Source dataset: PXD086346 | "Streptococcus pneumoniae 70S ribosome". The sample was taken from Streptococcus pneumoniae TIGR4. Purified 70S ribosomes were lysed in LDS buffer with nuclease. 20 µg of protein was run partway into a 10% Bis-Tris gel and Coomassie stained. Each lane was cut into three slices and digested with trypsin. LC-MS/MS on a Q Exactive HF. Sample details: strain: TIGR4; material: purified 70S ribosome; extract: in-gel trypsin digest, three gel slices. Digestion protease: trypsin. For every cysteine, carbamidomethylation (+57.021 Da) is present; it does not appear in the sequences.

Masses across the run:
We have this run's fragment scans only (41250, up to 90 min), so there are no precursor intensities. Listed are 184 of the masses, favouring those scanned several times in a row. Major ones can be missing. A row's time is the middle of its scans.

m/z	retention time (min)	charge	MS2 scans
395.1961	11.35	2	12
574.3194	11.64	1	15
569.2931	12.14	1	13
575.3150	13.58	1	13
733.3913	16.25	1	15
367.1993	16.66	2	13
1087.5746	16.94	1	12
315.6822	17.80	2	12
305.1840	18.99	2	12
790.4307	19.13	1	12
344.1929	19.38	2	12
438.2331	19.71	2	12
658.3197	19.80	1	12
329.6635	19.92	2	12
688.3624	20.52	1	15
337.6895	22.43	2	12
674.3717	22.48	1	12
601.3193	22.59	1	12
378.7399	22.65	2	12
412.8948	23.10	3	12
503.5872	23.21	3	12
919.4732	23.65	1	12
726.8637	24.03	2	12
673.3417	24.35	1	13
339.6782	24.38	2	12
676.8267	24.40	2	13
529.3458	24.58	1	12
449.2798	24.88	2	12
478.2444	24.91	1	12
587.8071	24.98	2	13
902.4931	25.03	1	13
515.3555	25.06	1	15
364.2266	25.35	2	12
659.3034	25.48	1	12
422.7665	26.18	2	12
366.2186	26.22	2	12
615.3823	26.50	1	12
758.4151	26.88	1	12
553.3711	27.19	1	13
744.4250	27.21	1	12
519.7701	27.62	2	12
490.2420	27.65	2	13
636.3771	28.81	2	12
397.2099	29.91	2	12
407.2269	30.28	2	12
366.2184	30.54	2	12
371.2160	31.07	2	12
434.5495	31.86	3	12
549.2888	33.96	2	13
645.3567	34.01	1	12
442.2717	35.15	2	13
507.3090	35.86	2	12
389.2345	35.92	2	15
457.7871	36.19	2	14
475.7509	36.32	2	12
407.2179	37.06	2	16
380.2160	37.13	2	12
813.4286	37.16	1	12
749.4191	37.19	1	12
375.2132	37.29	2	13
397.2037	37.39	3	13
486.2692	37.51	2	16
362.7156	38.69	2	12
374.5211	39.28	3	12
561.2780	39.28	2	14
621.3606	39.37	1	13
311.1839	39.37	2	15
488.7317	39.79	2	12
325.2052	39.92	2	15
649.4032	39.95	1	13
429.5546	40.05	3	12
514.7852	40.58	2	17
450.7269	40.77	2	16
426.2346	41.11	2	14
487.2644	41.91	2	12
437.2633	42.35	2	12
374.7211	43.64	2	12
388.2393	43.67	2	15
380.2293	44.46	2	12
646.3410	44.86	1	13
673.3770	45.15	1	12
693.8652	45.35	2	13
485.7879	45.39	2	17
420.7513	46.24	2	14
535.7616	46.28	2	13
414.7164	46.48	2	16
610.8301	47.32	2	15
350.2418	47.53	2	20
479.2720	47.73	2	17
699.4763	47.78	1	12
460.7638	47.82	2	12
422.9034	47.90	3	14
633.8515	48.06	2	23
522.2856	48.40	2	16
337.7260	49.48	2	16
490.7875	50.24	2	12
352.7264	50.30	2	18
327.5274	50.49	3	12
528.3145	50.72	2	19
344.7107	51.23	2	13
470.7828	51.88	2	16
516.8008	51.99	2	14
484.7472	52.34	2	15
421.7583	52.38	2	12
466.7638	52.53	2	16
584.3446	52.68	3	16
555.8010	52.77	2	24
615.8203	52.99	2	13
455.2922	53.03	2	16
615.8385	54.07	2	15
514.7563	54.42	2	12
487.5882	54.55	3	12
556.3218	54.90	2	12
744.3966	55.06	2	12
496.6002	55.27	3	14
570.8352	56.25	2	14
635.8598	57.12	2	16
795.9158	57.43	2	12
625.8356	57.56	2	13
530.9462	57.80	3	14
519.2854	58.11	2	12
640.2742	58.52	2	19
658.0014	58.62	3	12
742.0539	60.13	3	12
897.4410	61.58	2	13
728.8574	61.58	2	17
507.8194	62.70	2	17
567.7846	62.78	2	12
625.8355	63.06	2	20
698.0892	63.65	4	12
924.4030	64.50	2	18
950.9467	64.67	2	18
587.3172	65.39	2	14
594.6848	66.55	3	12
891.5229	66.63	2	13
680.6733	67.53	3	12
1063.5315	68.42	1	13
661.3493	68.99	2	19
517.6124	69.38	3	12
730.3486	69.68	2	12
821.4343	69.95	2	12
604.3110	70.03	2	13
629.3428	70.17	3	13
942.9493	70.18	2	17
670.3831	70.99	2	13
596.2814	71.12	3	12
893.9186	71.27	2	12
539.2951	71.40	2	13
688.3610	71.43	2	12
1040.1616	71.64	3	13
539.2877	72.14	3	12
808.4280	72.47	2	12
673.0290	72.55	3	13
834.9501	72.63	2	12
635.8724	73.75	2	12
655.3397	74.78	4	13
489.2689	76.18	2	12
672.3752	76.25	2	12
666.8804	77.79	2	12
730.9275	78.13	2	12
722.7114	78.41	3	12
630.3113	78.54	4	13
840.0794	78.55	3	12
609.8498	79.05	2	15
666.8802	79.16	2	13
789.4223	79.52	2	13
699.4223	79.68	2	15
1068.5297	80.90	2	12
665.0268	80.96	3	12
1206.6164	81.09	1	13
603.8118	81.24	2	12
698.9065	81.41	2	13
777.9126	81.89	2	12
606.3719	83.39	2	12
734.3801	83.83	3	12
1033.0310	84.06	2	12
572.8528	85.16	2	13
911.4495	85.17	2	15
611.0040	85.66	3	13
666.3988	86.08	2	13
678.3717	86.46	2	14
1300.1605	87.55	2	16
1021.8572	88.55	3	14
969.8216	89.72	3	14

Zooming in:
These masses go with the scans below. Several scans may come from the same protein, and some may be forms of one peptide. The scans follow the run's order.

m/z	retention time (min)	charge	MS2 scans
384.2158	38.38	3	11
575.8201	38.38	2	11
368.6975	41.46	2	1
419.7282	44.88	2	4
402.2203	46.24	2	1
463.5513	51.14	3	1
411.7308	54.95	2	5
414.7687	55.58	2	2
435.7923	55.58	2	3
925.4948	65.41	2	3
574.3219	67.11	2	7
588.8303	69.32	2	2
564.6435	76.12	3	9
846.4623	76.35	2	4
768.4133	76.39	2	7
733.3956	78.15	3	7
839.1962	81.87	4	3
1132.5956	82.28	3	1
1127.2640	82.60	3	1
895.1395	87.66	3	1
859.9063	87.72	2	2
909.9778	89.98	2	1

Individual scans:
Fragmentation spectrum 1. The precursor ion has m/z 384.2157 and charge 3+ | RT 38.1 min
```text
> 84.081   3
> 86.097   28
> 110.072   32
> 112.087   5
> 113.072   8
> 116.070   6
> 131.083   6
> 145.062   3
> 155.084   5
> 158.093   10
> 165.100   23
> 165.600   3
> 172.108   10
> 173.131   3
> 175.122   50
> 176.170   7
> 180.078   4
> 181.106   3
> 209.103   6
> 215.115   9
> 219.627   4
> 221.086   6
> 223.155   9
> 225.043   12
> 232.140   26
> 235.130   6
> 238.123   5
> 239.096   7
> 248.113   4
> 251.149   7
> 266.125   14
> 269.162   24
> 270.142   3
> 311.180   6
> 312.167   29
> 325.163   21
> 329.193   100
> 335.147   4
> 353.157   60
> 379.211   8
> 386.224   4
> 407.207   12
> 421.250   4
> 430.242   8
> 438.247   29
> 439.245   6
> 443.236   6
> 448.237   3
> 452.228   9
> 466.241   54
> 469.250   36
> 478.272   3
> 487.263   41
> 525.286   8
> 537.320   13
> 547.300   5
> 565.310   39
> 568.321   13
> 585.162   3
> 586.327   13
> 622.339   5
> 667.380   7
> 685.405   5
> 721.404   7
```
Best match: SGAHIVVGTPGR (almost certain, 99%)
From: DEAD-box ATP-dependent RNA helicase CshA (cshA, P0A4D7)
Fragment ions:
```text
> 84.081   3 n/a
> 86.097   28 immonium L/I
> 110.072   32 immonium H
> 112.087   5 immonium R-NH3
> 113.072   8 n/a
> 116.070   6 n/a
> 131.083   6 n/a
> 145.062   3 b2
> 155.084   5 n/a
> 158.093   10 y1-NH3
> 165.100   23 y3(2+)
> 165.600   3 n/a
> 172.108   10 n/a
> 173.131   3 n/a
> 175.122   50 y1
> 176.170   7 n/a
> 180.078   4 n/a
> 181.106   3 n/a
> 209.103   6 internal-AH
> 215.115   9 y2-NH3
> 219.627   4 n/a
> 221.086   6 n/a
> 223.155   9 internal-HI-CO
> 225.043   12 n/a
> 232.140   26 y2
> 235.130   6 y5-H2O(2+)
> 238.123   5 n/a
> 239.096   7 n/a
> 248.113   4 n/a
> 251.149   7 internal-HI
> 266.125   14 internal-GAH
> 269.162   24 n/a
> 270.142   3 n/a
> 311.180   6 n/a
> 312.167   29 y3-NH3
> 325.163   21 a4
> 329.193   100 y3
> 335.147   4 b4-H2O
> 353.157   60 b4
> 379.211   8 internal-GAHI
> 386.224   4 n/a
> 407.207   12 n/a
> 421.250   4 n/a
> 430.242   8 y4
> 438.247   29 a5
> 439.245   6 n/a
> 443.236   6 n/a
> 448.237   3 n/a
> 452.228   9 n/a
> 466.241   54 b5
> 469.250   36 y5-H2O
> 478.272   3 n/a
> 487.263   41 y5
> 525.286   8 n/a
> 537.320   13 n/a
> 547.300   5 b6-H2O
> 565.310   39 b6
> 568.321   13 y6-H2O
> 585.162   3 n/a
> 586.327   13 y6
> 622.339   5 n/a
> 667.380   7 n/a
> 685.405   5 y7
> 721.404   7 b8
```

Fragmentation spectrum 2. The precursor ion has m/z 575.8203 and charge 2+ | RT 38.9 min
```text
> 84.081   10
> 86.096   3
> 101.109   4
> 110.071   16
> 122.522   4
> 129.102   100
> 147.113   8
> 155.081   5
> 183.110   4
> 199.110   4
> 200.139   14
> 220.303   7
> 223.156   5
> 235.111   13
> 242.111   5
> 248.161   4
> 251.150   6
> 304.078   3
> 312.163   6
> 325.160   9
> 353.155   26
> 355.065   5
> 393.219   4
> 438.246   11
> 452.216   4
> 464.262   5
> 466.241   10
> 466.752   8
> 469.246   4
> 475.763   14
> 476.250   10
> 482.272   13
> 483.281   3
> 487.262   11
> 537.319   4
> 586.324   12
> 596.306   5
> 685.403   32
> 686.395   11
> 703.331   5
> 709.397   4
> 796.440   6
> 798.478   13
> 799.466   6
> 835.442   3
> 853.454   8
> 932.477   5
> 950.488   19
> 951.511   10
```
The same neutral mass as scan 1, at another charge. Recurring here: scan 1's b4, b5, y5, y6 and y7.
Best match: SGAHIVVGTPGR (highly likely, 90%)
From: DEAD-box ATP-dependent RNA helicase CshA (cshA, P0A4D7)
Fragment ions:
```text
> 84.081   10 n/a
> 86.096   3 immonium L/I
> 101.109   4 n/a
> 110.071   16 immonium H
> 122.522   4 n/a
> 129.102   100 n/a
> 147.113   8 n/a
> 155.081   5 n/a
> 183.110   4 n/a
> 199.110   4 n/a
> 200.139   14 n/a
> 220.303   7 n/a
> 223.156   5 n/a
> 235.111   13 n/a
> 242.111   5 n/a
> 248.161   4 n/a
> 251.150   6 n/a
> 304.078   3 n/a
> 312.163   6 y3-NH3
> 325.160   9 a4
> 353.155   26 b4
> 355.065   5 n/a
> 393.219   4 n/a
> 438.246   11 a5
> 452.216   4 n/a
> 464.262   5 n/a
> 466.241   10 b5
> 466.752   8 n/a
> 469.246   4 y5-H2O
> 475.763   14 n/a
> 476.250   10 n/a
> 482.272   13 n/a
> 483.281   3 n/a
> 487.262   11 y5
> 537.319   4 n/a
> 586.324   12 y6
> 596.306   5 n/a
> 685.403   32 y7
> 686.395   11 n/a
> 703.331   5 n/a
> 709.397   4 n/a
> 796.440   6 n/a
> 798.478   13 y8
> 799.466   6 n/a
> 835.442   3 n/a
> 853.454   8 n/a
> 932.477   5 n/a
> 950.488   19 n/a
> 951.511   10 n/a
```

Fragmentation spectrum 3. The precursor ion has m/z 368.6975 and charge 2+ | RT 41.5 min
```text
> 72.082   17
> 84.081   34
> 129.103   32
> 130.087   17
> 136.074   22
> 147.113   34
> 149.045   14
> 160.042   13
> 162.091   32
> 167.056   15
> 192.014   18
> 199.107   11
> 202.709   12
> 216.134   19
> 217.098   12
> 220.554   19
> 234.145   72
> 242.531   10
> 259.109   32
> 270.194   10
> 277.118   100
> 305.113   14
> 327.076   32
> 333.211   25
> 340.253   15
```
Best match: no reliable match

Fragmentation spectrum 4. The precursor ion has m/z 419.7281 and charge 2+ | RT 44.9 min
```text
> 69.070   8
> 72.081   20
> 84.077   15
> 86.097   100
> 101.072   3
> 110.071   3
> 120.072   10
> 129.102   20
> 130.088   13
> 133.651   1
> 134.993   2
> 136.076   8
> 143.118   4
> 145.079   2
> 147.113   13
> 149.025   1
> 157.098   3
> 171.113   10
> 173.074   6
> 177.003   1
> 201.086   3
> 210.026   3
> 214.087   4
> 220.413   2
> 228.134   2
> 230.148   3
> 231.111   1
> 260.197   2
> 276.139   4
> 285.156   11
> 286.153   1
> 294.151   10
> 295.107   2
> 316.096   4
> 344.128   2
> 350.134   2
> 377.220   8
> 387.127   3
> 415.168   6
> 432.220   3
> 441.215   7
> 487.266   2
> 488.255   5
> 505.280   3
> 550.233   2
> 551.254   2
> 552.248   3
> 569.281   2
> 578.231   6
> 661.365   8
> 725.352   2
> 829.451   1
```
Best match: IGVQFM[+15.9949]K (almost certain, 99%)
From: DEAD-box ATP-dependent RNA helicase CshA (cshA, P0A4D7)
Fragment ions:
```text
> 69.070   8 n/a
> 72.081   20 immonium V
> 84.077   15 n/a
> 86.097   100 immonium L/I
> 101.072   3 immonium Q
> 110.071   3 n/a
> 120.072   10 n/a
> 129.102   20 y1-H2O
> 130.088   13 y1-NH3
> 133.651   1 n/a
> 134.993   2 n/a
> 136.076   8 n/a
> 143.118   4 a2
> 145.079   2 n/a
> 147.113   13 y1
> 149.025   1 n/a
> 157.098   3 internal-GV
> 171.113   10 b2
> 173.074   6 n/a
> 177.003   1 n/a
> 201.086   3 n/a
> 210.026   3 n/a
> 214.087   4 n/a
> 220.413   2 n/a
> 228.134   2 internal-VQ
> 230.148   3 y2-CH4SO
> 231.111   1 n/a
> 260.197   2 n/a
> 276.139   4 y2-H2O
> 285.156   11 internal-GVQ
> 286.153   1 n/a
> 294.151   10 y2
> 295.107   2 n/a
> 316.096   4 n/a
> 344.128   2 n/a
> 350.134   2 n/a
> 377.220   8 y3-CH4SO
> 387.127   3 n/a
> 415.168   6 n/a
> 432.220   3 n/a
> 441.215   7 y3
> 487.266   2 n/a
> 488.255   5 n/a
> 505.280   3 y4-CH4SO
> 550.233   2 n/a
> 551.254   2 n/a
> 552.248   3 y4-NH3
> 569.281   2 y4
> 578.231   6 n/a
> 661.365   8 y6-CH4SO
> 725.352   2 y6
> 829.451   1 n/a
```

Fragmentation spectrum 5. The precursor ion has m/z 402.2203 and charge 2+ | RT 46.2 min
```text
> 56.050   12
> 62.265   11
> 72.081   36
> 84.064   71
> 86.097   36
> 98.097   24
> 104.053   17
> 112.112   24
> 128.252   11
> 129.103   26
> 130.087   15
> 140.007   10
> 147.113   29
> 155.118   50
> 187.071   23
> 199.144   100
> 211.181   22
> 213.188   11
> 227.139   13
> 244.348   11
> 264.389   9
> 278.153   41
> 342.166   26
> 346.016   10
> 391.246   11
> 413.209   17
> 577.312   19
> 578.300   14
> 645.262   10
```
Best match: LSDPIMK (highly likely, 95%)
From: alpha-galactosidase (agaN, A0A0U0PRI9)
Fragment ions:
```text
> 56.050   12 n/a
> 62.265   11 n/a
> 72.081   36 n/a
> 84.064   71 n/a
> 86.097   36 immonium L/I
> 98.097   24 n/a
> 104.053   17 immonium M
> 112.112   24 n/a
> 128.252   11 n/a
> 129.103   26 y1-H2O
> 130.087   15 y1-NH3
> 140.007   10 n/a
> 147.113   29 y1
> 155.118   50 n/a
> 187.071   23 n/a
> 199.144   100 n/a
> 211.181   22 n/a
> 213.188   11 n/a
> 227.139   13 n/a
> 244.348   11 n/a
> 264.389   9 n/a
> 278.153   41 y2
> 342.166   26 n/a
> 346.016   10 n/a
> 391.246   11 n/a
> 413.209   17 b4
> 577.312   19 n/a
> 578.300   14 n/a
> 645.262   10 n/a
```

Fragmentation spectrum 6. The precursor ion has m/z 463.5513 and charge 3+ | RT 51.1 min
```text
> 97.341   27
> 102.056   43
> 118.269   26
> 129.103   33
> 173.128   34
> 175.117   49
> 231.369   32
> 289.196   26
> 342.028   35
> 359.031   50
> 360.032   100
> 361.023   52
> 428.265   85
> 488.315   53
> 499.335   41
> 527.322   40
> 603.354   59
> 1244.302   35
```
Best match: TTGSSPYNDKYR (less likely, 35%)
From: YSIRK-type signal peptide-containing protein (AZK02_04110, A0A8B5XKS4), if the peptide is right
Fragment ions:
```text
> 97.341   27 n/a
> 102.056   43 n/a
> 118.269   26 n/a
> 129.103   33 n/a
> 173.128   34 n/a
> 175.117   49 y1
> 231.369   32 n/a
> 289.196   26 n/a
> 342.028   35 n/a
> 359.031   50 n/a
> 360.032   100 n/a
> 361.023   52 n/a
> 428.265   85 n/a
> 488.315   53 n/a
> 499.335   41 n/a
> 527.322   40 n/a
> 603.354   59 n/a
> 1244.302   35 n/a
```

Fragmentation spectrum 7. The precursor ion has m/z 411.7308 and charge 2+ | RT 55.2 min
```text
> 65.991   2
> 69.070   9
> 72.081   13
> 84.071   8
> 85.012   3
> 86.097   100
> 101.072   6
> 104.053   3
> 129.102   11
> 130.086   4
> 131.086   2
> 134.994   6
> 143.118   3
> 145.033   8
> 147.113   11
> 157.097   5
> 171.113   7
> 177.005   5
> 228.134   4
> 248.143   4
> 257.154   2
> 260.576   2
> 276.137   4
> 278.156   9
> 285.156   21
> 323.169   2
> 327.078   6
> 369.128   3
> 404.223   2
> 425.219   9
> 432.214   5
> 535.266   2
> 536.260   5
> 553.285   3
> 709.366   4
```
Against scan 4, this peptide measures about 15.99 Da lighter. The peaks in common include scan 4's b2 and y1. Shifted by that mass: scan 4's y2 to 278.156, y3 to 425.219, y4 to 553.285, y6 to 709.366.
Best match: IGVQFMK (almost certain, 99%)
From: DEAD-box ATP-dependent RNA helicase CshA (cshA, P0A4D7)
Fragment ions:
```text
> 65.991   2 n/a
> 69.070   9 n/a
> 72.081   13 immonium V
> 84.071   8 n/a
> 85.012   3 n/a
> 86.097   100 immonium L/I
> 101.072   6 immonium Q
> 104.053   3 immonium M
> 129.102   11 y1-H2O
> 130.086   4 y1-NH3
> 131.086   2 n/a
> 134.994   6 n/a
> 143.118   3 a2
> 145.033   8 n/a
> 147.113   11 y1
> 157.097   5 internal-GV
> 171.113   7 b2
> 177.005   5 n/a
> 228.134   4 internal-VQ
> 248.143   4 n/a
> 257.154   2 n/a
> 260.576   2 n/a
> 276.137   4 internal-QF
> 278.156   9 y2
> 285.156   21 internal-GVQ
> 323.169   2 n/a
> 327.078   6 n/a
> 369.128   3 n/a
> 404.223   2 n/a
> 425.219   9 y3
> 432.214   5 n/a
> 535.266   2 n/a
> 536.260   5 y4-NH3
> 553.285   3 y4
> 709.366   4 y6
```

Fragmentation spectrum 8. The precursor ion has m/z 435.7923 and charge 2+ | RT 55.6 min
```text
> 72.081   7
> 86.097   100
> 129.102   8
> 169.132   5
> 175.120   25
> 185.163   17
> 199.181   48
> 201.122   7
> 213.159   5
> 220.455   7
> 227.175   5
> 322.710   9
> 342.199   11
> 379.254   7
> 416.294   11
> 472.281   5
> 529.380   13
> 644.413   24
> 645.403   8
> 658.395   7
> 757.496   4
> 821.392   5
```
Best match: LLDLIKR (almost certain, 98%)
From: DEAD-box ATP-dependent RNA helicase CshA (cshA, P0A4D7)
Fragment ions:
```text
> 72.081   7 n/a
> 86.097   100 immonium L/I
> 129.102   8 n/a
> 169.132   5 n/a
> 175.120   25 y1
> 185.163   17 n/a
> 199.181   48 a2
> 201.122   7 n/a
> 213.159   5 n/a
> 220.455   7 n/a
> 227.175   5 b2
> 322.710   9 y5(2+)
> 342.199   11 b3
> 379.254   7 y6(2+)
> 416.294   11 y3
> 472.281   5 n/a
> 529.380   13 y4
> 644.413   24 y5
> 645.403   8 n/a
> 658.395   7 n/a
> 757.496   4 y6
> 821.392   5 n/a
```

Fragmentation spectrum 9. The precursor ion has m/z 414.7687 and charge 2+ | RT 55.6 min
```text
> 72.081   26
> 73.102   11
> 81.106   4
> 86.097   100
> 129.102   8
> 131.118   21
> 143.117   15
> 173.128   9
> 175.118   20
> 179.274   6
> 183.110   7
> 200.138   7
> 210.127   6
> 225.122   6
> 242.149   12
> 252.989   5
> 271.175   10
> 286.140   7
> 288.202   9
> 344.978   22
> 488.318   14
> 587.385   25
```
Best match: IQVSLIR (almost certain, 98%)
From: Aminotransferase (araT, A0A0H2UN02)
Fragment ions:
```text
> 72.081   26 immonium V
> 73.102   11 n/a
> 81.106   4 n/a
> 86.097   100 immonium L/I
> 129.102   8 n/a
> 131.118   21 n/a
> 143.117   15 n/a
> 173.128   9 n/a
> 175.118   20 y1
> 179.274   6 n/a
> 183.110   7 n/a
> 200.138   7 n/a
> 210.127   6 n/a
> 225.122   6 b2-NH3
> 242.149   12 b2
> 252.989   5 n/a
> 271.175   10 y2-NH3
> 286.140   7 n/a
> 288.202   9 y2
> 344.978   22 n/a
> 488.318   14 y4
> 587.385   25 y5
```

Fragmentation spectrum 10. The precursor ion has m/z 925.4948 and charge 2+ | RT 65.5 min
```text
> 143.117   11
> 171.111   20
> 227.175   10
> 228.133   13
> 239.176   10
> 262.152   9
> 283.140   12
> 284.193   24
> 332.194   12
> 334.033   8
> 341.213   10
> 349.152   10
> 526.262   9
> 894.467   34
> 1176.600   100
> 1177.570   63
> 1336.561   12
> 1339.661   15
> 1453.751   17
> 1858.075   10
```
Best match: AVILNYPANPTGITYSR (highly likely, 90%)
From: Aminotransferase (araT, A0A0H2UN02)
Fragment ions:
```text
> 143.117   11 a2
> 171.111   20 b2
> 227.175   10 internal-IL
> 228.133   13 internal-LN
> 239.176   10 n/a
> 262.152   9 y2
> 283.140   12 internal-PAN
> 284.193   24 b3
> 332.194   12 n/a
> 334.033   8 n/a
> 341.213   10 n/a
> 349.152   10 n/a
> 526.262   9 y4
> 894.467   34 y8
> 1176.600   100 y11
> 1177.570   63 n/a
> 1336.561   12 n/a
> 1339.661   15 y12
> 1453.751   17 n/a
> 1858.075   10 n/a
```

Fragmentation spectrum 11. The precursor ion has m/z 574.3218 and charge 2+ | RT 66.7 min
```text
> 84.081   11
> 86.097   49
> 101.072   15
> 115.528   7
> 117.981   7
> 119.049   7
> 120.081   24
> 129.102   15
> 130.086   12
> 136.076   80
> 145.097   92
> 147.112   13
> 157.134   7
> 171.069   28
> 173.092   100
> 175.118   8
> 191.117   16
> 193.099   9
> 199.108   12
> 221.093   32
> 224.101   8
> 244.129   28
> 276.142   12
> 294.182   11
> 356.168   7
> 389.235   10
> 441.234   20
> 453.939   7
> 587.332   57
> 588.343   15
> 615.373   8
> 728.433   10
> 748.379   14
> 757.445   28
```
Best match: TAAFGLPTLEK (almost certain, 99%)
From: DEAD-box ATP-dependent RNA helicase CshA (cshA, P0A4D7)
Fragment ions:
```text
> 84.081   11 immonium K-NH3
> 86.097   49 immonium L/I
> 101.072   15 n/a
> 115.528   7 n/a
> 117.981   7 n/a
> 119.049   7 n/a
> 120.081   24 immonium F
> 129.102   15 y1-H2O
> 130.086   12 y1-NH3
> 136.076   80 n/a
> 145.097   92 a2
> 147.112   13 y1
> 157.134   7 n/a
> 171.069   28 n/a
> 173.092   100 b2
> 175.118   8 n/a
> 191.117   16 n/a
> 193.099   9 n/a
> 199.108   12 internal-PT
> 221.093   32 n/a
> 224.101   8 n/a
> 244.129   28 b3
> 276.142   12 n/a
> 294.182   11 n/a
> 356.168   7 n/a
> 389.235   10 y3
> 441.234   20 internal-PTLE
> 453.939   7 n/a
> 587.332   57 y5
> 588.343   15 n/a
> 615.373   8 n/a
> 728.433   10 n/a
> 748.379   14 n/a
> 757.445   28 y7
```

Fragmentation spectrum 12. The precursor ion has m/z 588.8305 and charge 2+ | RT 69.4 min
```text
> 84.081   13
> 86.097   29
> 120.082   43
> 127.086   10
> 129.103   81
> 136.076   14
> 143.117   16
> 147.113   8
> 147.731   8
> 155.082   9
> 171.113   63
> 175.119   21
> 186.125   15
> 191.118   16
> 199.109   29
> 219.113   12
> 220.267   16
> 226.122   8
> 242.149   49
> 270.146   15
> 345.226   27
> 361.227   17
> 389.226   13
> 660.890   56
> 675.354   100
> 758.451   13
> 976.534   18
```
Best match: AVAFIPGAAFGR (highly likely, 90%)
From: Aminotransferase (araT, A0A0H2UN02)
Fragment ions:
```text
> 84.081   13 n/a
> 86.097   29 immonium L/I
> 120.082   43 immonium F
> 127.086   10 internal-PG-CO
> 129.103   81 n/a
> 136.076   14 n/a
> 143.117   16 a2
> 147.113   8 n/a
> 147.731   8 n/a
> 155.082   9 internal-PG
> 171.113   63 b2
> 175.119   21 y1
> 186.125   15 n/a
> 191.118   16 internal-AF-CO
> 199.109   29 n/a
> 219.113   12 internal-AF
> 220.267   16 n/a
> 226.122   8 n/a
> 242.149   49 b3
> 270.146   15 n/a
> 345.226   27 n/a
> 361.227   17 n/a
> 389.226   13 b4
> 660.890   56 n/a
> 675.354   100 y7
> 758.451   13 n/a
> 976.534   18 n/a
```

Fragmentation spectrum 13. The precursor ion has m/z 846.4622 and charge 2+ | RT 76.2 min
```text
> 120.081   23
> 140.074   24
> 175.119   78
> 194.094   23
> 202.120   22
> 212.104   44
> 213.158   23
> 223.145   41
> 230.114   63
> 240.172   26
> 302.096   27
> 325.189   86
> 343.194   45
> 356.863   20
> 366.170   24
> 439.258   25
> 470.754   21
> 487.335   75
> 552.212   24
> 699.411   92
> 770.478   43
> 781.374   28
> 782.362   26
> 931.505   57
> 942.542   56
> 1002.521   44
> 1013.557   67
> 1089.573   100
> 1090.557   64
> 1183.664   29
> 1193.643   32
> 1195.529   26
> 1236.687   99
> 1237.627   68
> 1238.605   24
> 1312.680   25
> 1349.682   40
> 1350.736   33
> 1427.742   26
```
Best match: QTLLFSATMPDAIKR (almost certain, 99%)
From: DEAD-box ATP-dependent RNA helicase CshA (cshA, P0A4D7)
Fragment ions:
```text
> 120.081   23 immonium F
> 140.074   24 n/a
> 175.119   78 y1
> 194.094   23 n/a
> 202.120   22 a2
> 212.104   44 b2-H2O
> 213.158   23 n/a
> 223.145   41 n/a
> 230.114   63 b2
> 240.172   26 n/a
> 302.096   27 n/a
> 325.189   86 b3-H2O
> 343.194   45 b3
> 356.863   20 n/a
> 366.170   24 n/a
> 439.258   25 b4-NH3
> 470.754   21 n/a
> 487.335   75 y4
> 552.212   24 n/a
> 699.411   92 y6
> 770.478   43 n/a
> 781.374   28 n/a
> 782.362   26 n/a
> 931.505   57 y8
> 942.542   56 n/a
> 1002.521   44 y9
> 1013.557   67 n/a
> 1089.573   100 y10
> 1090.557   64 b10
> 1183.664   29 n/a
> 1193.643   32 n/a
> 1195.529   26 n/a
> 1236.687   99 n/a
> 1237.627   68 n/a
> 1238.605   24 n/a
> 1312.680   25 n/a
> 1349.682   40 n/a
> 1350.736   33 n/a
> 1427.742   26 n/a
```

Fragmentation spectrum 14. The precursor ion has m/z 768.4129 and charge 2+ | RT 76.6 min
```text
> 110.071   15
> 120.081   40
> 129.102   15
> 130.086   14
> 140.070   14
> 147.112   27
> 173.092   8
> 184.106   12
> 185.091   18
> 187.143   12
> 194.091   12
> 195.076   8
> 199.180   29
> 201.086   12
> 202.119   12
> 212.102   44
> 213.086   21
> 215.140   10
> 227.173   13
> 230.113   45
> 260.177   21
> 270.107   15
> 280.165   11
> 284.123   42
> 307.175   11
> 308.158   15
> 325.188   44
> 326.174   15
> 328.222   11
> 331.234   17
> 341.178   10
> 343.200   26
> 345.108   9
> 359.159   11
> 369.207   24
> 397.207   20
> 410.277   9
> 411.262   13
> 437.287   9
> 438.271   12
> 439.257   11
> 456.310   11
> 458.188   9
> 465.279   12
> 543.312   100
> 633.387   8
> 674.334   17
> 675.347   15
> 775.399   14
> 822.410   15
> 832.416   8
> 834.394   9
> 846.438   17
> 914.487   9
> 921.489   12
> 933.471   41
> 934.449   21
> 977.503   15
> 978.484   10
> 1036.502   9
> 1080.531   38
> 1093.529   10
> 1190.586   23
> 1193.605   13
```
Compared with scan 13, the neutral mass is about 156.10 Da lighter. Shared peaks include scan 13's b2 and b3. Shifted by that mass: scan 13's y4 to 331.234 (y3 here), y6 to 543.312 (y5 here), y8 to 775.399 (y7 here), y9 to 846.438 (y8 here), y10 to 933.471 (y9 here).
Best match: QTLLFSATMPDAIK (almost certain, 99%)
From: DEAD-box ATP-dependent RNA helicase CshA (cshA, P0A4D7)
Fragment ions:
```text
> 110.071   15 n/a
> 120.081   40 immonium F
> 129.102   15 y1-H2O
> 130.086   14 y1-NH3
> 140.070   14 n/a
> 147.112   27 y1
> 173.092   8 internal-AT
> 184.106   12 n/a
> 185.091   18 n/a
> 187.143   12 internal-TL-CO
> 194.091   12 n/a
> 195.076   8 n/a
> 199.180   29 internal-LL-CO
> 201.086   12 n/a
> 202.119   12 a2
> 212.102   44 b2-H2O
> 213.086   21 b2-NH3
> 215.140   10 internal-TL
> 227.173   13 internal-LL
> 230.113   45 b2
> 260.177   21 n/a
> 270.107   15 n/a
> 280.165   11 n/a
> 284.123   42 internal-PDA
> 307.175   11 n/a
> 308.158   15 n/a
> 325.188   44 b3-H2O
> 326.174   15 b3-NH3
> 328.222   11 internal-TLL
> 331.234   17 y3
> 341.178   10 n/a
> 343.200   26 b3
> 345.108   9 n/a
> 359.159   11 n/a
> 369.207   24 n/a
> 397.207   20 internal-PDAI
> 410.277   9 n/a
> 411.262   13 n/a
> 437.287   9 n/a
> 438.271   12 b4-H2O
> 439.257   11 b4-NH3
> 456.310   11 n/a
> 458.188   9 n/a
> 465.279   12 n/a
> 543.312   100 y5
> 633.387   8 n/a
> 674.334   17 n/a
> 675.347   15 n/a
> 775.399   14 y7
> 822.410   15 n/a
> 832.416   8 n/a
> 834.394   9 n/a
> 846.438   17 y8
> 914.487   9 n/a
> 921.489   12 n/a
> 933.471   41 y9
> 934.449   21 n/a
> 977.503   15 n/a
> 978.484   10 n/a
> 1036.502   9 n/a
> 1080.531   38 y10
> 1093.529   10 n/a
> 1190.586   23 n/a
> 1193.605   13 y11
```

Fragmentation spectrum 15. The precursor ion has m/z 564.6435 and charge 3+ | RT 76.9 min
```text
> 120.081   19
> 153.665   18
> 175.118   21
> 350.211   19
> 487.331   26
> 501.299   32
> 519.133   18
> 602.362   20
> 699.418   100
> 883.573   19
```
The same neutral mass as scan 13, at another charge. Recurring here: that scan's y1, y4 and y6.
Best match: QTLLFSATMPDAIKR (highly likely, 90%)
From: DEAD-box ATP-dependent RNA helicase CshA (cshA, P0A4D7)
Fragment ions:
```text
> 120.081   19 immonium F
> 153.665   18 n/a
> 175.118   21 y1
> 350.211   19 y6(2+)
> 487.331   26 y4
> 501.299   32 n/a
> 519.133   18 n/a
> 602.362   20 y5
> 699.418   100 y6
> 883.573   19 n/a
```

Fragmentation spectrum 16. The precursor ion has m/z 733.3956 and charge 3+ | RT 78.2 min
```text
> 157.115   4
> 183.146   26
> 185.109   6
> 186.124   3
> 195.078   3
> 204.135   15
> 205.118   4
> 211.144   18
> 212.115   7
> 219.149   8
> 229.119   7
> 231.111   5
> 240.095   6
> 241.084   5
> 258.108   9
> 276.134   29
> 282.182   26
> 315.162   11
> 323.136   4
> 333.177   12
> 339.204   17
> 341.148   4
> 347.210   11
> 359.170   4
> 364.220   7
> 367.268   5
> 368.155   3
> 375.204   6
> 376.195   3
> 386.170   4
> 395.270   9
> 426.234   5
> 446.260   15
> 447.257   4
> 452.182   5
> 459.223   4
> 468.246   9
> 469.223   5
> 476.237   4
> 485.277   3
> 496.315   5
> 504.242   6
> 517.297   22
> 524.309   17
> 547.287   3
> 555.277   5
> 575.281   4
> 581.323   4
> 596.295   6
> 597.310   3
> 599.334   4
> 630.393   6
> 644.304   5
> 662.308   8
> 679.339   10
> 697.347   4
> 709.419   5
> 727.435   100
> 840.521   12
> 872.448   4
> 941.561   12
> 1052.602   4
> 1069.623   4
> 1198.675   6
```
Best match: AGFVEASPIQEQTIPLALEGK (almost certain, 99%)
From: DEAD-box ATP-dependent RNA helicase CshA (cshA, P0A4D7)
Fragment ions:
```text
> 157.115   4 n/a
> 183.146   26 n/a
> 185.109   6 n/a
> 186.124   3 y2-H2O
> 195.078   3 n/a
> 204.135   15 y2
> 205.118   4 n/a
> 211.144   18 internal-PI
> 212.115   7 n/a
> 219.149   8 n/a
> 229.119   7 internal-VE
> 231.111   5 n/a
> 240.095   6 n/a
> 241.084   5 n/a
> 258.108   9 internal-QE
> 276.134   29 b3
> 282.182   26 internal-PLA
> 315.162   11 y3-H2O
> 323.136   4 n/a
> 333.177   12 y3
> 339.204   17 internal-PIQ
> 341.148   4 n/a
> 347.210   11 a4
> 359.170   4 n/a
> 364.220   7 y7(2+)
> 367.268   5 n/a
> 368.155   3 n/a
> 375.204   6 b4
> 376.195   3 n/a
> 386.170   4 n/a
> 395.270   9 n/a
> 426.234   5 internal-SPIQ
> 446.260   15 y4
> 447.257   4 n/a
> 452.182   5 n/a
> 459.223   4 n/a
> 468.246   9 internal-PIQE
> 469.223   5 n/a
> 476.237   4 n/a
> 485.277   3 n/a
> 496.315   5 n/a
> 504.242   6 b5
> 517.297   22 y5
> 524.309   17 internal-PLALE
> 547.287   3 a6
> 555.277   5 n/a
> 575.281   4 b6
> 581.323   4 n/a
> 596.295   6 n/a
> 597.310   3 n/a
> 599.334   4 n/a
> 630.393   6 n/a
> 644.304   5 b7-H2O
> 662.308   8 b7
> 679.339   10 n/a
> 697.347   4 internal-PIQEQT
> 709.419   5 y7-H2O
> 727.435   100 y7
> 840.521   12 y8
> 872.448   4 b9
> 941.561   12 y9
> 1052.602   4 y10-NH3
> 1069.623   4 y10
> 1198.675   6 y11
```

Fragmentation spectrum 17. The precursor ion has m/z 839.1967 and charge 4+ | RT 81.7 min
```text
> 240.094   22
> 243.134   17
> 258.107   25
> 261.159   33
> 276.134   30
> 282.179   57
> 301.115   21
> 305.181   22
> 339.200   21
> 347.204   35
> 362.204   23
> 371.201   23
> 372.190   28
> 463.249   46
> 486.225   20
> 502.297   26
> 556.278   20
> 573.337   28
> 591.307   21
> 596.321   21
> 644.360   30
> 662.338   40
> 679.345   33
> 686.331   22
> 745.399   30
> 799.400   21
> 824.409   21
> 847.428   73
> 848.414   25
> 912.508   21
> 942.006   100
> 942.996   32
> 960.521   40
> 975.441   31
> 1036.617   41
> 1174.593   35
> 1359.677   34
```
Best match: AGFVEASPIQEQTIPLALEGKDVIGQAQTGTGK (highly likely, 90%)
From: DEAD-box ATP-dependent RNA helicase CshA (cshA, P0A4D7)
Fragment ions:
```text
> 240.094   22 n/a
> 243.134   17 n/a
> 258.107   25 n/a
> 261.159   33 n/a
> 276.134   30 b3
> 282.179   57 internal-PLA
> 301.115   21 n/a
> 305.181   22 y3
> 339.200   21 internal-PIQ
> 347.204   35 n/a
> 362.204   23 y4
> 371.201   23 n/a
> 372.190   28 n/a
> 463.249   46 y5
> 486.225   20 b5-H2O
> 502.297   26 n/a
> 556.278   20 n/a
> 573.337   28 n/a
> 591.307   21 y6
> 596.321   21 n/a
> 644.360   30 n/a
> 662.338   40 y7
> 679.345   33 n/a
> 686.331   22 n/a
> 745.399   30 n/a
> 799.400   21 n/a
> 824.409   21 n/a
> 847.428   73 y9
> 848.414   25 n/a
> 912.508   21 n/a
> 942.006   100 y19(2+)
> 942.996   32 n/a
> 960.521   40 y10
> 975.441   31 n/a
> 1036.617   41 n/a
> 1174.593   35 y12
> 1359.677   34 n/a
```

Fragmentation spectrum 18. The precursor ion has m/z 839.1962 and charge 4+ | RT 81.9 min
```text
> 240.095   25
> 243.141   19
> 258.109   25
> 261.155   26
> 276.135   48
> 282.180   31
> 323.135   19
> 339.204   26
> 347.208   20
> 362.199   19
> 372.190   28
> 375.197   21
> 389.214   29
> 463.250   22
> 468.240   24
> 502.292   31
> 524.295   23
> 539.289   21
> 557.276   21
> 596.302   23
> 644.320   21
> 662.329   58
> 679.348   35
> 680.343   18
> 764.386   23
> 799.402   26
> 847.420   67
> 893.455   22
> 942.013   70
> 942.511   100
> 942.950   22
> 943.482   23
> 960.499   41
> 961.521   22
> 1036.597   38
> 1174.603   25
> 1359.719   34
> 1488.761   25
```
Same precursor as scan 17 and at about the same time. Shared peaks include scan 17's b3, y4, y5, y9, y10, y12 and y19(2+).
Best match: AGFVEASPIQEQTIPLALEGKDVIGQAQTGTGK (highly likely, 90%)
From: DEAD-box ATP-dependent RNA helicase CshA (cshA, P0A4D7)
Fragment ions:
```text
> 240.095   25 n/a
> 243.141   19 n/a
> 258.109   25 internal-QE
> 261.155   26 n/a
> 276.135   48 b3
> 282.180   31 internal-PLA
> 323.135   19 n/a
> 339.204   26 internal-PIQ
> 347.208   20 a4
> 362.199   19 y4
> 372.190   28 n/a
> 375.197   21 b4
> 389.214   29 n/a
> 463.250   22 y5
> 468.240   24 n/a
> 502.292   31 n/a
> 524.295   23 n/a
> 539.289   21 n/a
> 557.276   21 b6-H2O
> 596.302   23 internal-PIQEQ
> 644.320   21 n/a
> 662.329   58 n/a
> 679.348   35 n/a
> 680.343   18 n/a
> 764.386   23 n/a
> 799.402   26 n/a
> 847.420   67 y9
> 893.455   22 n/a
> 942.013   70 y19(2+)
> 942.511   100 y10-H2O
> 942.950   22 n/a
> 943.482   23 y10-NH3
> 960.499   41 y10
> 961.521   22 n/a
> 1036.597   38 n/a
> 1174.603   25 y12
> 1359.719   34 y14
> 1488.761   25 y15
```

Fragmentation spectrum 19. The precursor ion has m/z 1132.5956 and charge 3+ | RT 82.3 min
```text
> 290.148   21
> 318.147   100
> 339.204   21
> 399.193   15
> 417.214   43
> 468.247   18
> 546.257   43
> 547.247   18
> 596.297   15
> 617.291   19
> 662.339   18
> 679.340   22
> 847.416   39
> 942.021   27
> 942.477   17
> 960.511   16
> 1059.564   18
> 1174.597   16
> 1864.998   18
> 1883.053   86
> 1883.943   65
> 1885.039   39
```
Best match: [+42.0106]-AGFVEASPIQEQTIPLALEGKDVIGQAQTGTGK (about even, 40%)
From: DEAD-box ATP-dependent RNA helicase CshA (cshA, P0A4D7), if the peptide is right
Fragment ions:
```text
> 290.148   21 a3
> 318.147   100 b3
> 339.204   21 internal-PIQ
> 399.193   15 n/a
> 417.214   43 b4
> 468.247   18 internal-PIQE
> 546.257   43 b5
> 547.247   18 n/a
> 596.297   15 n/a
> 617.291   19 b6
> 662.339   18 y7
> 679.340   22 n/a
> 847.416   39 y9
> 942.021   27 y19(2+)
> 942.477   17 n/a
> 960.511   16 y10
> 1059.564   18 y11
> 1174.597   16 y12
> 1864.998   18 y19-H2O
> 1883.053   86 y19
> 1883.943   65 n/a
> 1885.039   39 n/a
```

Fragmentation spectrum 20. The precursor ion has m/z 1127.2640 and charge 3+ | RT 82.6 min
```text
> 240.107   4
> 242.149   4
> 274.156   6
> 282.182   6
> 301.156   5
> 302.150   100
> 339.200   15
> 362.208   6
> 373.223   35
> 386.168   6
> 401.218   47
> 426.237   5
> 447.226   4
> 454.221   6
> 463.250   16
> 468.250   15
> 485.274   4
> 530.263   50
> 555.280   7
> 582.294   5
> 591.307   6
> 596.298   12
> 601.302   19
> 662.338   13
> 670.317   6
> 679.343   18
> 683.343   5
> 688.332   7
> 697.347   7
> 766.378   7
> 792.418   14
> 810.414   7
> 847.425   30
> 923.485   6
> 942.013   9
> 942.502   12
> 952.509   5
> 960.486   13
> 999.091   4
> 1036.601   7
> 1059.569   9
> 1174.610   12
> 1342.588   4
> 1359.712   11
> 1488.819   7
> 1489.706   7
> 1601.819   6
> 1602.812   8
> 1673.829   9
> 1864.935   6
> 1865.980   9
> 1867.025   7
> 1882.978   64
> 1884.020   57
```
Best match: [+26.0157]-AGFVEASPIQEQTIPLALEGKDVIGQAQTGTGK (about even, 40%)
From: DEAD-box ATP-dependent RNA helicase CshA (cshA, P0A4D7), if the peptide is right
Fragment ions:
```text
> 240.107   4 n/a
> 242.149   4 internal-IQ
> 274.156   6 a3
> 282.182   6 internal-PLA
> 301.156   5 n/a
> 302.150   100 b3
> 339.200   15 internal-PIQ
> 362.208   6 y4
> 373.223   35 a4
> 386.168   6 internal-QEQ
> 401.218   47 b4
> 426.237   5 internal-SPIQ
> 447.226   4 internal-FVEA
> 454.221   6 n/a
> 463.250   16 y5
> 468.250   15 n/a
> 485.274   4 n/a
> 530.263   50 b5
> 555.280   7 n/a
> 582.294   5 n/a
> 591.307   6 y6
> 596.298   12 internal-PIQEQ
> 601.302   19 b6
> 662.338   13 y7
> 670.317   6 b7-H2O
> 679.343   18 n/a
> 683.343   5 n/a
> 688.332   7 b7
> 697.347   7 internal-PIQEQT
> 766.378   7 n/a
> 792.418   14 y16-H2O(2+)
> 810.414   7 n/a
> 847.425   30 y9
> 923.485   6 n/a
> 942.013   9 y19(2+)
> 942.502   12 y10-H2O
> 952.509   5 n/a
> 960.486   13 n/a
> 999.091   4 n/a
> 1036.601   7 n/a
> 1059.569   9 y11
> 1174.610   12 y12
> 1342.588   4 n/a
> 1359.712   11 y14
> 1488.819   7 n/a
> 1489.706   7 n/a
> 1601.819   6 y16
> 1602.812   8 y16+i
> 1673.829   9 n/a
> 1864.935   6 n/a
> 1865.980   9 y19-NH3
> 1867.025   7 n/a
> 1882.978   64 n/a
> 1884.020   57 n/a
```

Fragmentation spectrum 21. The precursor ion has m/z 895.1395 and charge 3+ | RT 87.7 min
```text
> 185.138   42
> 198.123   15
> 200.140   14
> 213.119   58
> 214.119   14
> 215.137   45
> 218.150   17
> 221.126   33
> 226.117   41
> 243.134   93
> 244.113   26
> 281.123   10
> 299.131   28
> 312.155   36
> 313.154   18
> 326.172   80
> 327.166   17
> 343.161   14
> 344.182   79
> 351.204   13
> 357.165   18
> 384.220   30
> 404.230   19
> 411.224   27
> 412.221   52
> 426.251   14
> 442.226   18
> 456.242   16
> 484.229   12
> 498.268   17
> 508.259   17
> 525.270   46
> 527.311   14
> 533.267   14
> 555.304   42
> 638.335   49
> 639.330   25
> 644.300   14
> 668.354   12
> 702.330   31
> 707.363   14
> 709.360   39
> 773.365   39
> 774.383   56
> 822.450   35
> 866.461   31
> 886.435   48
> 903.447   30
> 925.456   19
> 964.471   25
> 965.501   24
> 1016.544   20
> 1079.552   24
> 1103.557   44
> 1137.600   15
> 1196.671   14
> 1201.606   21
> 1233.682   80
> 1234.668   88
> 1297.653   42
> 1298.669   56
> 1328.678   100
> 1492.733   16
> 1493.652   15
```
Best match: VLAGDVPDVVNIYPQSIELQEWAK (highly likely, 90%)
From: alpha-galactosidase (agaN, A0A0U0PRI9)
Fragment ions:
```text
> 185.138   42 n/a
> 198.123   15 n/a
> 200.140   14 n/a
> 213.119   58 n/a
> 214.119   14 n/a
> 215.137   45 n/a
> 218.150   17 y2
> 221.126   33 n/a
> 226.117   41 n/a
> 243.134   93 n/a
> 244.113   26 n/a
> 281.123   10 n/a
> 299.131   28 n/a
> 312.155   36 internal-DVP
> 313.154   18 n/a
> 326.172   80 n/a
> 327.166   17 n/a
> 343.161   14 internal-AGDV
> 344.182   79 n/a
> 351.204   13 n/a
> 357.165   18 n/a
> 384.220   30 n/a
> 404.230   19 y3
> 411.224   27 internal-VPDV
> 412.221   52 n/a
> 426.251   14 n/a
> 442.226   18 n/a
> 456.242   16 b5
> 484.229   12 n/a
> 498.268   17 n/a
> 508.259   17 n/a
> 525.270   46 n/a
> 527.311   14 a6
> 533.267   14 y4
> 555.304   42 b6
> 638.335   49 n/a
> 639.330   25 n/a
> 644.300   14 y5-NH3
> 668.354   12 internal-PQSIEL
> 702.330   31 n/a
> 707.363   14 n/a
> 709.360   39 n/a
> 773.365   39 n/a
> 774.383   56 n/a
> 822.450   35 n/a
> 866.461   31 b9
> 886.435   48 y7-NH3
> 903.447   30 y7
> 925.456   19 n/a
> 964.471   25 n/a
> 965.501   24 n/a
> 1016.544   20 y8
> 1079.552   24 b11
> 1103.557   44 y9
> 1137.600   15 n/a
> 1196.671   14 n/a
> 1201.606   21 n/a
> 1233.682   80 n/a
> 1234.668   88 n/a
> 1297.653   42 n/a
> 1298.669   56 n/a
> 1328.678   100 y11
> 1492.733   16 n/a
> 1493.652   15 n/a
```

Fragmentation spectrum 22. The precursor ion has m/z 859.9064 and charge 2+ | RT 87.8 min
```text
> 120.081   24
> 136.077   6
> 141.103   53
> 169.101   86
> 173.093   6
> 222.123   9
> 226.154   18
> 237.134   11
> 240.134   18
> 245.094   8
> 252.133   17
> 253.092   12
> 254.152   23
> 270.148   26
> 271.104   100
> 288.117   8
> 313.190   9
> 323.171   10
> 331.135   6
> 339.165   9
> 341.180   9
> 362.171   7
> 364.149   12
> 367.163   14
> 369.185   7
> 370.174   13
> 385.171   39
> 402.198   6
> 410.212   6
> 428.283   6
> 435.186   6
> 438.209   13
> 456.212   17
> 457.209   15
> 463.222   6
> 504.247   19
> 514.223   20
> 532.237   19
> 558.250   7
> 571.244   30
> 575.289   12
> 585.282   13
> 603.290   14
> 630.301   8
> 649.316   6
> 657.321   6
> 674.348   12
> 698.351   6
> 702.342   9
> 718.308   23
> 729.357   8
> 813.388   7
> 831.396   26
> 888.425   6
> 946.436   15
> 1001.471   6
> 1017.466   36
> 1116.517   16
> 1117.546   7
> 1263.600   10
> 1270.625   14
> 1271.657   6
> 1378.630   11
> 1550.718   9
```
Best match: APATDFVADLFGGSVHD (almost certain, 99%)
From: ABC-type quaternary amine transporter (proV, A0A0H2URQ9)
Fragment ions:
```text
> 120.081   24 immonium F
> 136.077   6 n/a
> 141.103   53 a2
> 169.101   86 n/a
> 173.093   6 internal-AT
> 222.123   9 b3-H2O
> 226.154   18 n/a
> 237.134   11 internal-VH
> 240.134   18 b3
> 245.094   8 n/a
> 252.133   17 n/a
> 253.092   12 y2-H2O
> 254.152   23 n/a
> 270.148   26 n/a
> 271.104   100 y2
> 288.117   8 internal-ATD
> 313.190   9 a4
> 323.171   10 b4-H2O
> 331.135   6 n/a
> 339.165   9 n/a
> 341.180   9 b4
> 362.171   7 internal-DFV
> 364.149   12 internal-TDF
> 367.163   14 n/a
> 369.185   7 n/a
> 370.174   13 y3
> 385.171   39 internal-PATD
> 402.198   6 n/a
> 410.212   6 n/a
> 428.283   6 n/a
> 435.186   6 internal-ATDF
> 438.209   13 n/a
> 456.212   17 b5
> 457.209   15 y4
> 463.222   6 internal-TDFV
> 504.247   19 n/a
> 514.223   20 y5
> 532.237   19 internal-PATDF
> 558.250   7 n/a
> 571.244   30 y6
> 575.289   12 n/a
> 585.282   13 n/a
> 603.290   14 n/a
> 630.301   8 n/a
> 649.316   6 n/a
> 657.321   6 n/a
> 674.348   12 a7
> 698.351   6 n/a
> 702.342   9 b7
> 718.308   23 y7
> 729.357   8 n/a
> 813.388   7 y8-H2O
> 831.396   26 y8
> 888.425   6 b9
> 946.436   15 y9
> 1001.471   6 n/a
> 1017.466   36 y10
> 1116.517   16 y11
> 1117.546   7 n/a
> 1263.600   10 y12
> 1270.625   14 n/a
> 1271.657   6 n/a
> 1378.630   11 y13
> 1550.718   9 y15
```

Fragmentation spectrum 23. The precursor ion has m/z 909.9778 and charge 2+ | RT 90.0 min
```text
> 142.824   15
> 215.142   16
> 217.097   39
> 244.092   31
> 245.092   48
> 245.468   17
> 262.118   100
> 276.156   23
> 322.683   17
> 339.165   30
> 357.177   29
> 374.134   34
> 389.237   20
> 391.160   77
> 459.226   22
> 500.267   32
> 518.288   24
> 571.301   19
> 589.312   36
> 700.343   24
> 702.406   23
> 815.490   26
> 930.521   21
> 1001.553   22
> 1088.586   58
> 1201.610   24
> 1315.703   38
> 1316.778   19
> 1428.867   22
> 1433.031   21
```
Best match: FNELNLSADLLAEIEK (almost certain, 99%)
From: DEAD-box ATP-dependent RNA helicase CshA (cshA, P0A4D7)
Fragment ions:
```text
> 142.824   15 n/a
> 215.142   16 n/a
> 217.097   39 n/a
> 244.092   31 internal-NE
> 245.092   48 b2-NH3
> 245.468   17 n/a
> 262.118   100 b2
> 276.156   23 y2
> 322.683   17 n/a
> 339.165   30 internal-NEL-H2O
> 357.177   29 internal-NEL
> 374.134   34 b3-NH3
> 389.237   20 y3
> 391.160   77 b3
> 459.226   22 n/a
> 500.267   32 y4-H2O
> 518.288   24 y4
> 571.301   19 y5-H2O
> 589.312   36 y5
> 700.343   24 n/a
> 702.406   23 y6
> 815.490   26 y7
> 930.521   21 y8
> 1001.553   22 y9
> 1088.586   58 y10
> 1201.610   24 n/a
> 1315.703   38 y12
> 1316.778   19 n/a
> 1428.867   22 n/a
> 1433.031   21 n/a
```

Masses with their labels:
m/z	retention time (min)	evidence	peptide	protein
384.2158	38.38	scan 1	SGAHIVVGTPGR	cshA
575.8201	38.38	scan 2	SGAHIVVGTPGR	cshA
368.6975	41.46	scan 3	unlabelled	-
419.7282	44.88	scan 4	IGVQFM[+15.9949]K	cshA
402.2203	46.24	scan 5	LSDPIMK	agaN
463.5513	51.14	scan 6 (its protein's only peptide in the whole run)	TTGSSPYNDKYR (only a guess)	YSIRK-type signal peptide-containing protein (A0A8B5XKS4), if the peptide is right (rests on one peptide)
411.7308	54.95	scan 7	IGVQFMK	cshA
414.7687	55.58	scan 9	IQVSLIR	araT
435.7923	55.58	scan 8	LLDLIKR	cshA
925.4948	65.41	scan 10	AVILNYPANPTGITYSR	araT
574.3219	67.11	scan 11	TAAFGLPTLEK	cshA
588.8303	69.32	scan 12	AVAFIPGAAFGR	araT
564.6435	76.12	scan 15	QTLLFSATMPDAIKR	cshA
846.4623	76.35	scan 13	QTLLFSATMPDAIKR	cshA
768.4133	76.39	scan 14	QTLLFSATMPDAIK	cshA
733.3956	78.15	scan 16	AGFVEASPIQEQTIPLALEGK	cshA
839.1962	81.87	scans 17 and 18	AGFVEASPIQEQTIPLALEGKDVIGQAQTGTGK	cshA
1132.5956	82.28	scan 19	[+42.0106]-AGFVEASPIQEQTIPLALEGKDVIGQAQTGTGK (only a guess)	cshA, if the peptide is right
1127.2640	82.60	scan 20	[+26.0157]-AGFVEASPIQEQTIPLALEGKDVIGQAQTGTGK (only a guess)	cshA, if the peptide is right
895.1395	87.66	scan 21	VLAGDVPDVVNIYPQSIELQEWAK	agaN
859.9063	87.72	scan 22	APATDFVADLFGGSVHD	proV
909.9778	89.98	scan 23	FNELNLSADLLAEIEK	cshA

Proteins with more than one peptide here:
- Scans 1, 2, 4, 7, 8, 11, 13, 14, 15, 16, 17, 18 and 23: 9 peptides of DEAD-box ATP-dependent RNA helicase CshA (cshA, P0A4D7). These scans cover residues 3-62, 118-136 and 176-197 of its 524 residues. Scans 19 and 20 may belong here too.
- Scans 5 and 21: 2 peptides of alpha-galactosidase (agaN, A0A0U0PRI9). These scans cover residues 608-631 and 751-757 of its 946 residues.
- Scans 9, 10 and 12: 3 peptides of Aminotransferase (araT, A0A0H2UN02). These scans cover residues 14-20, 169-185 and 347-358 of its 389 residues.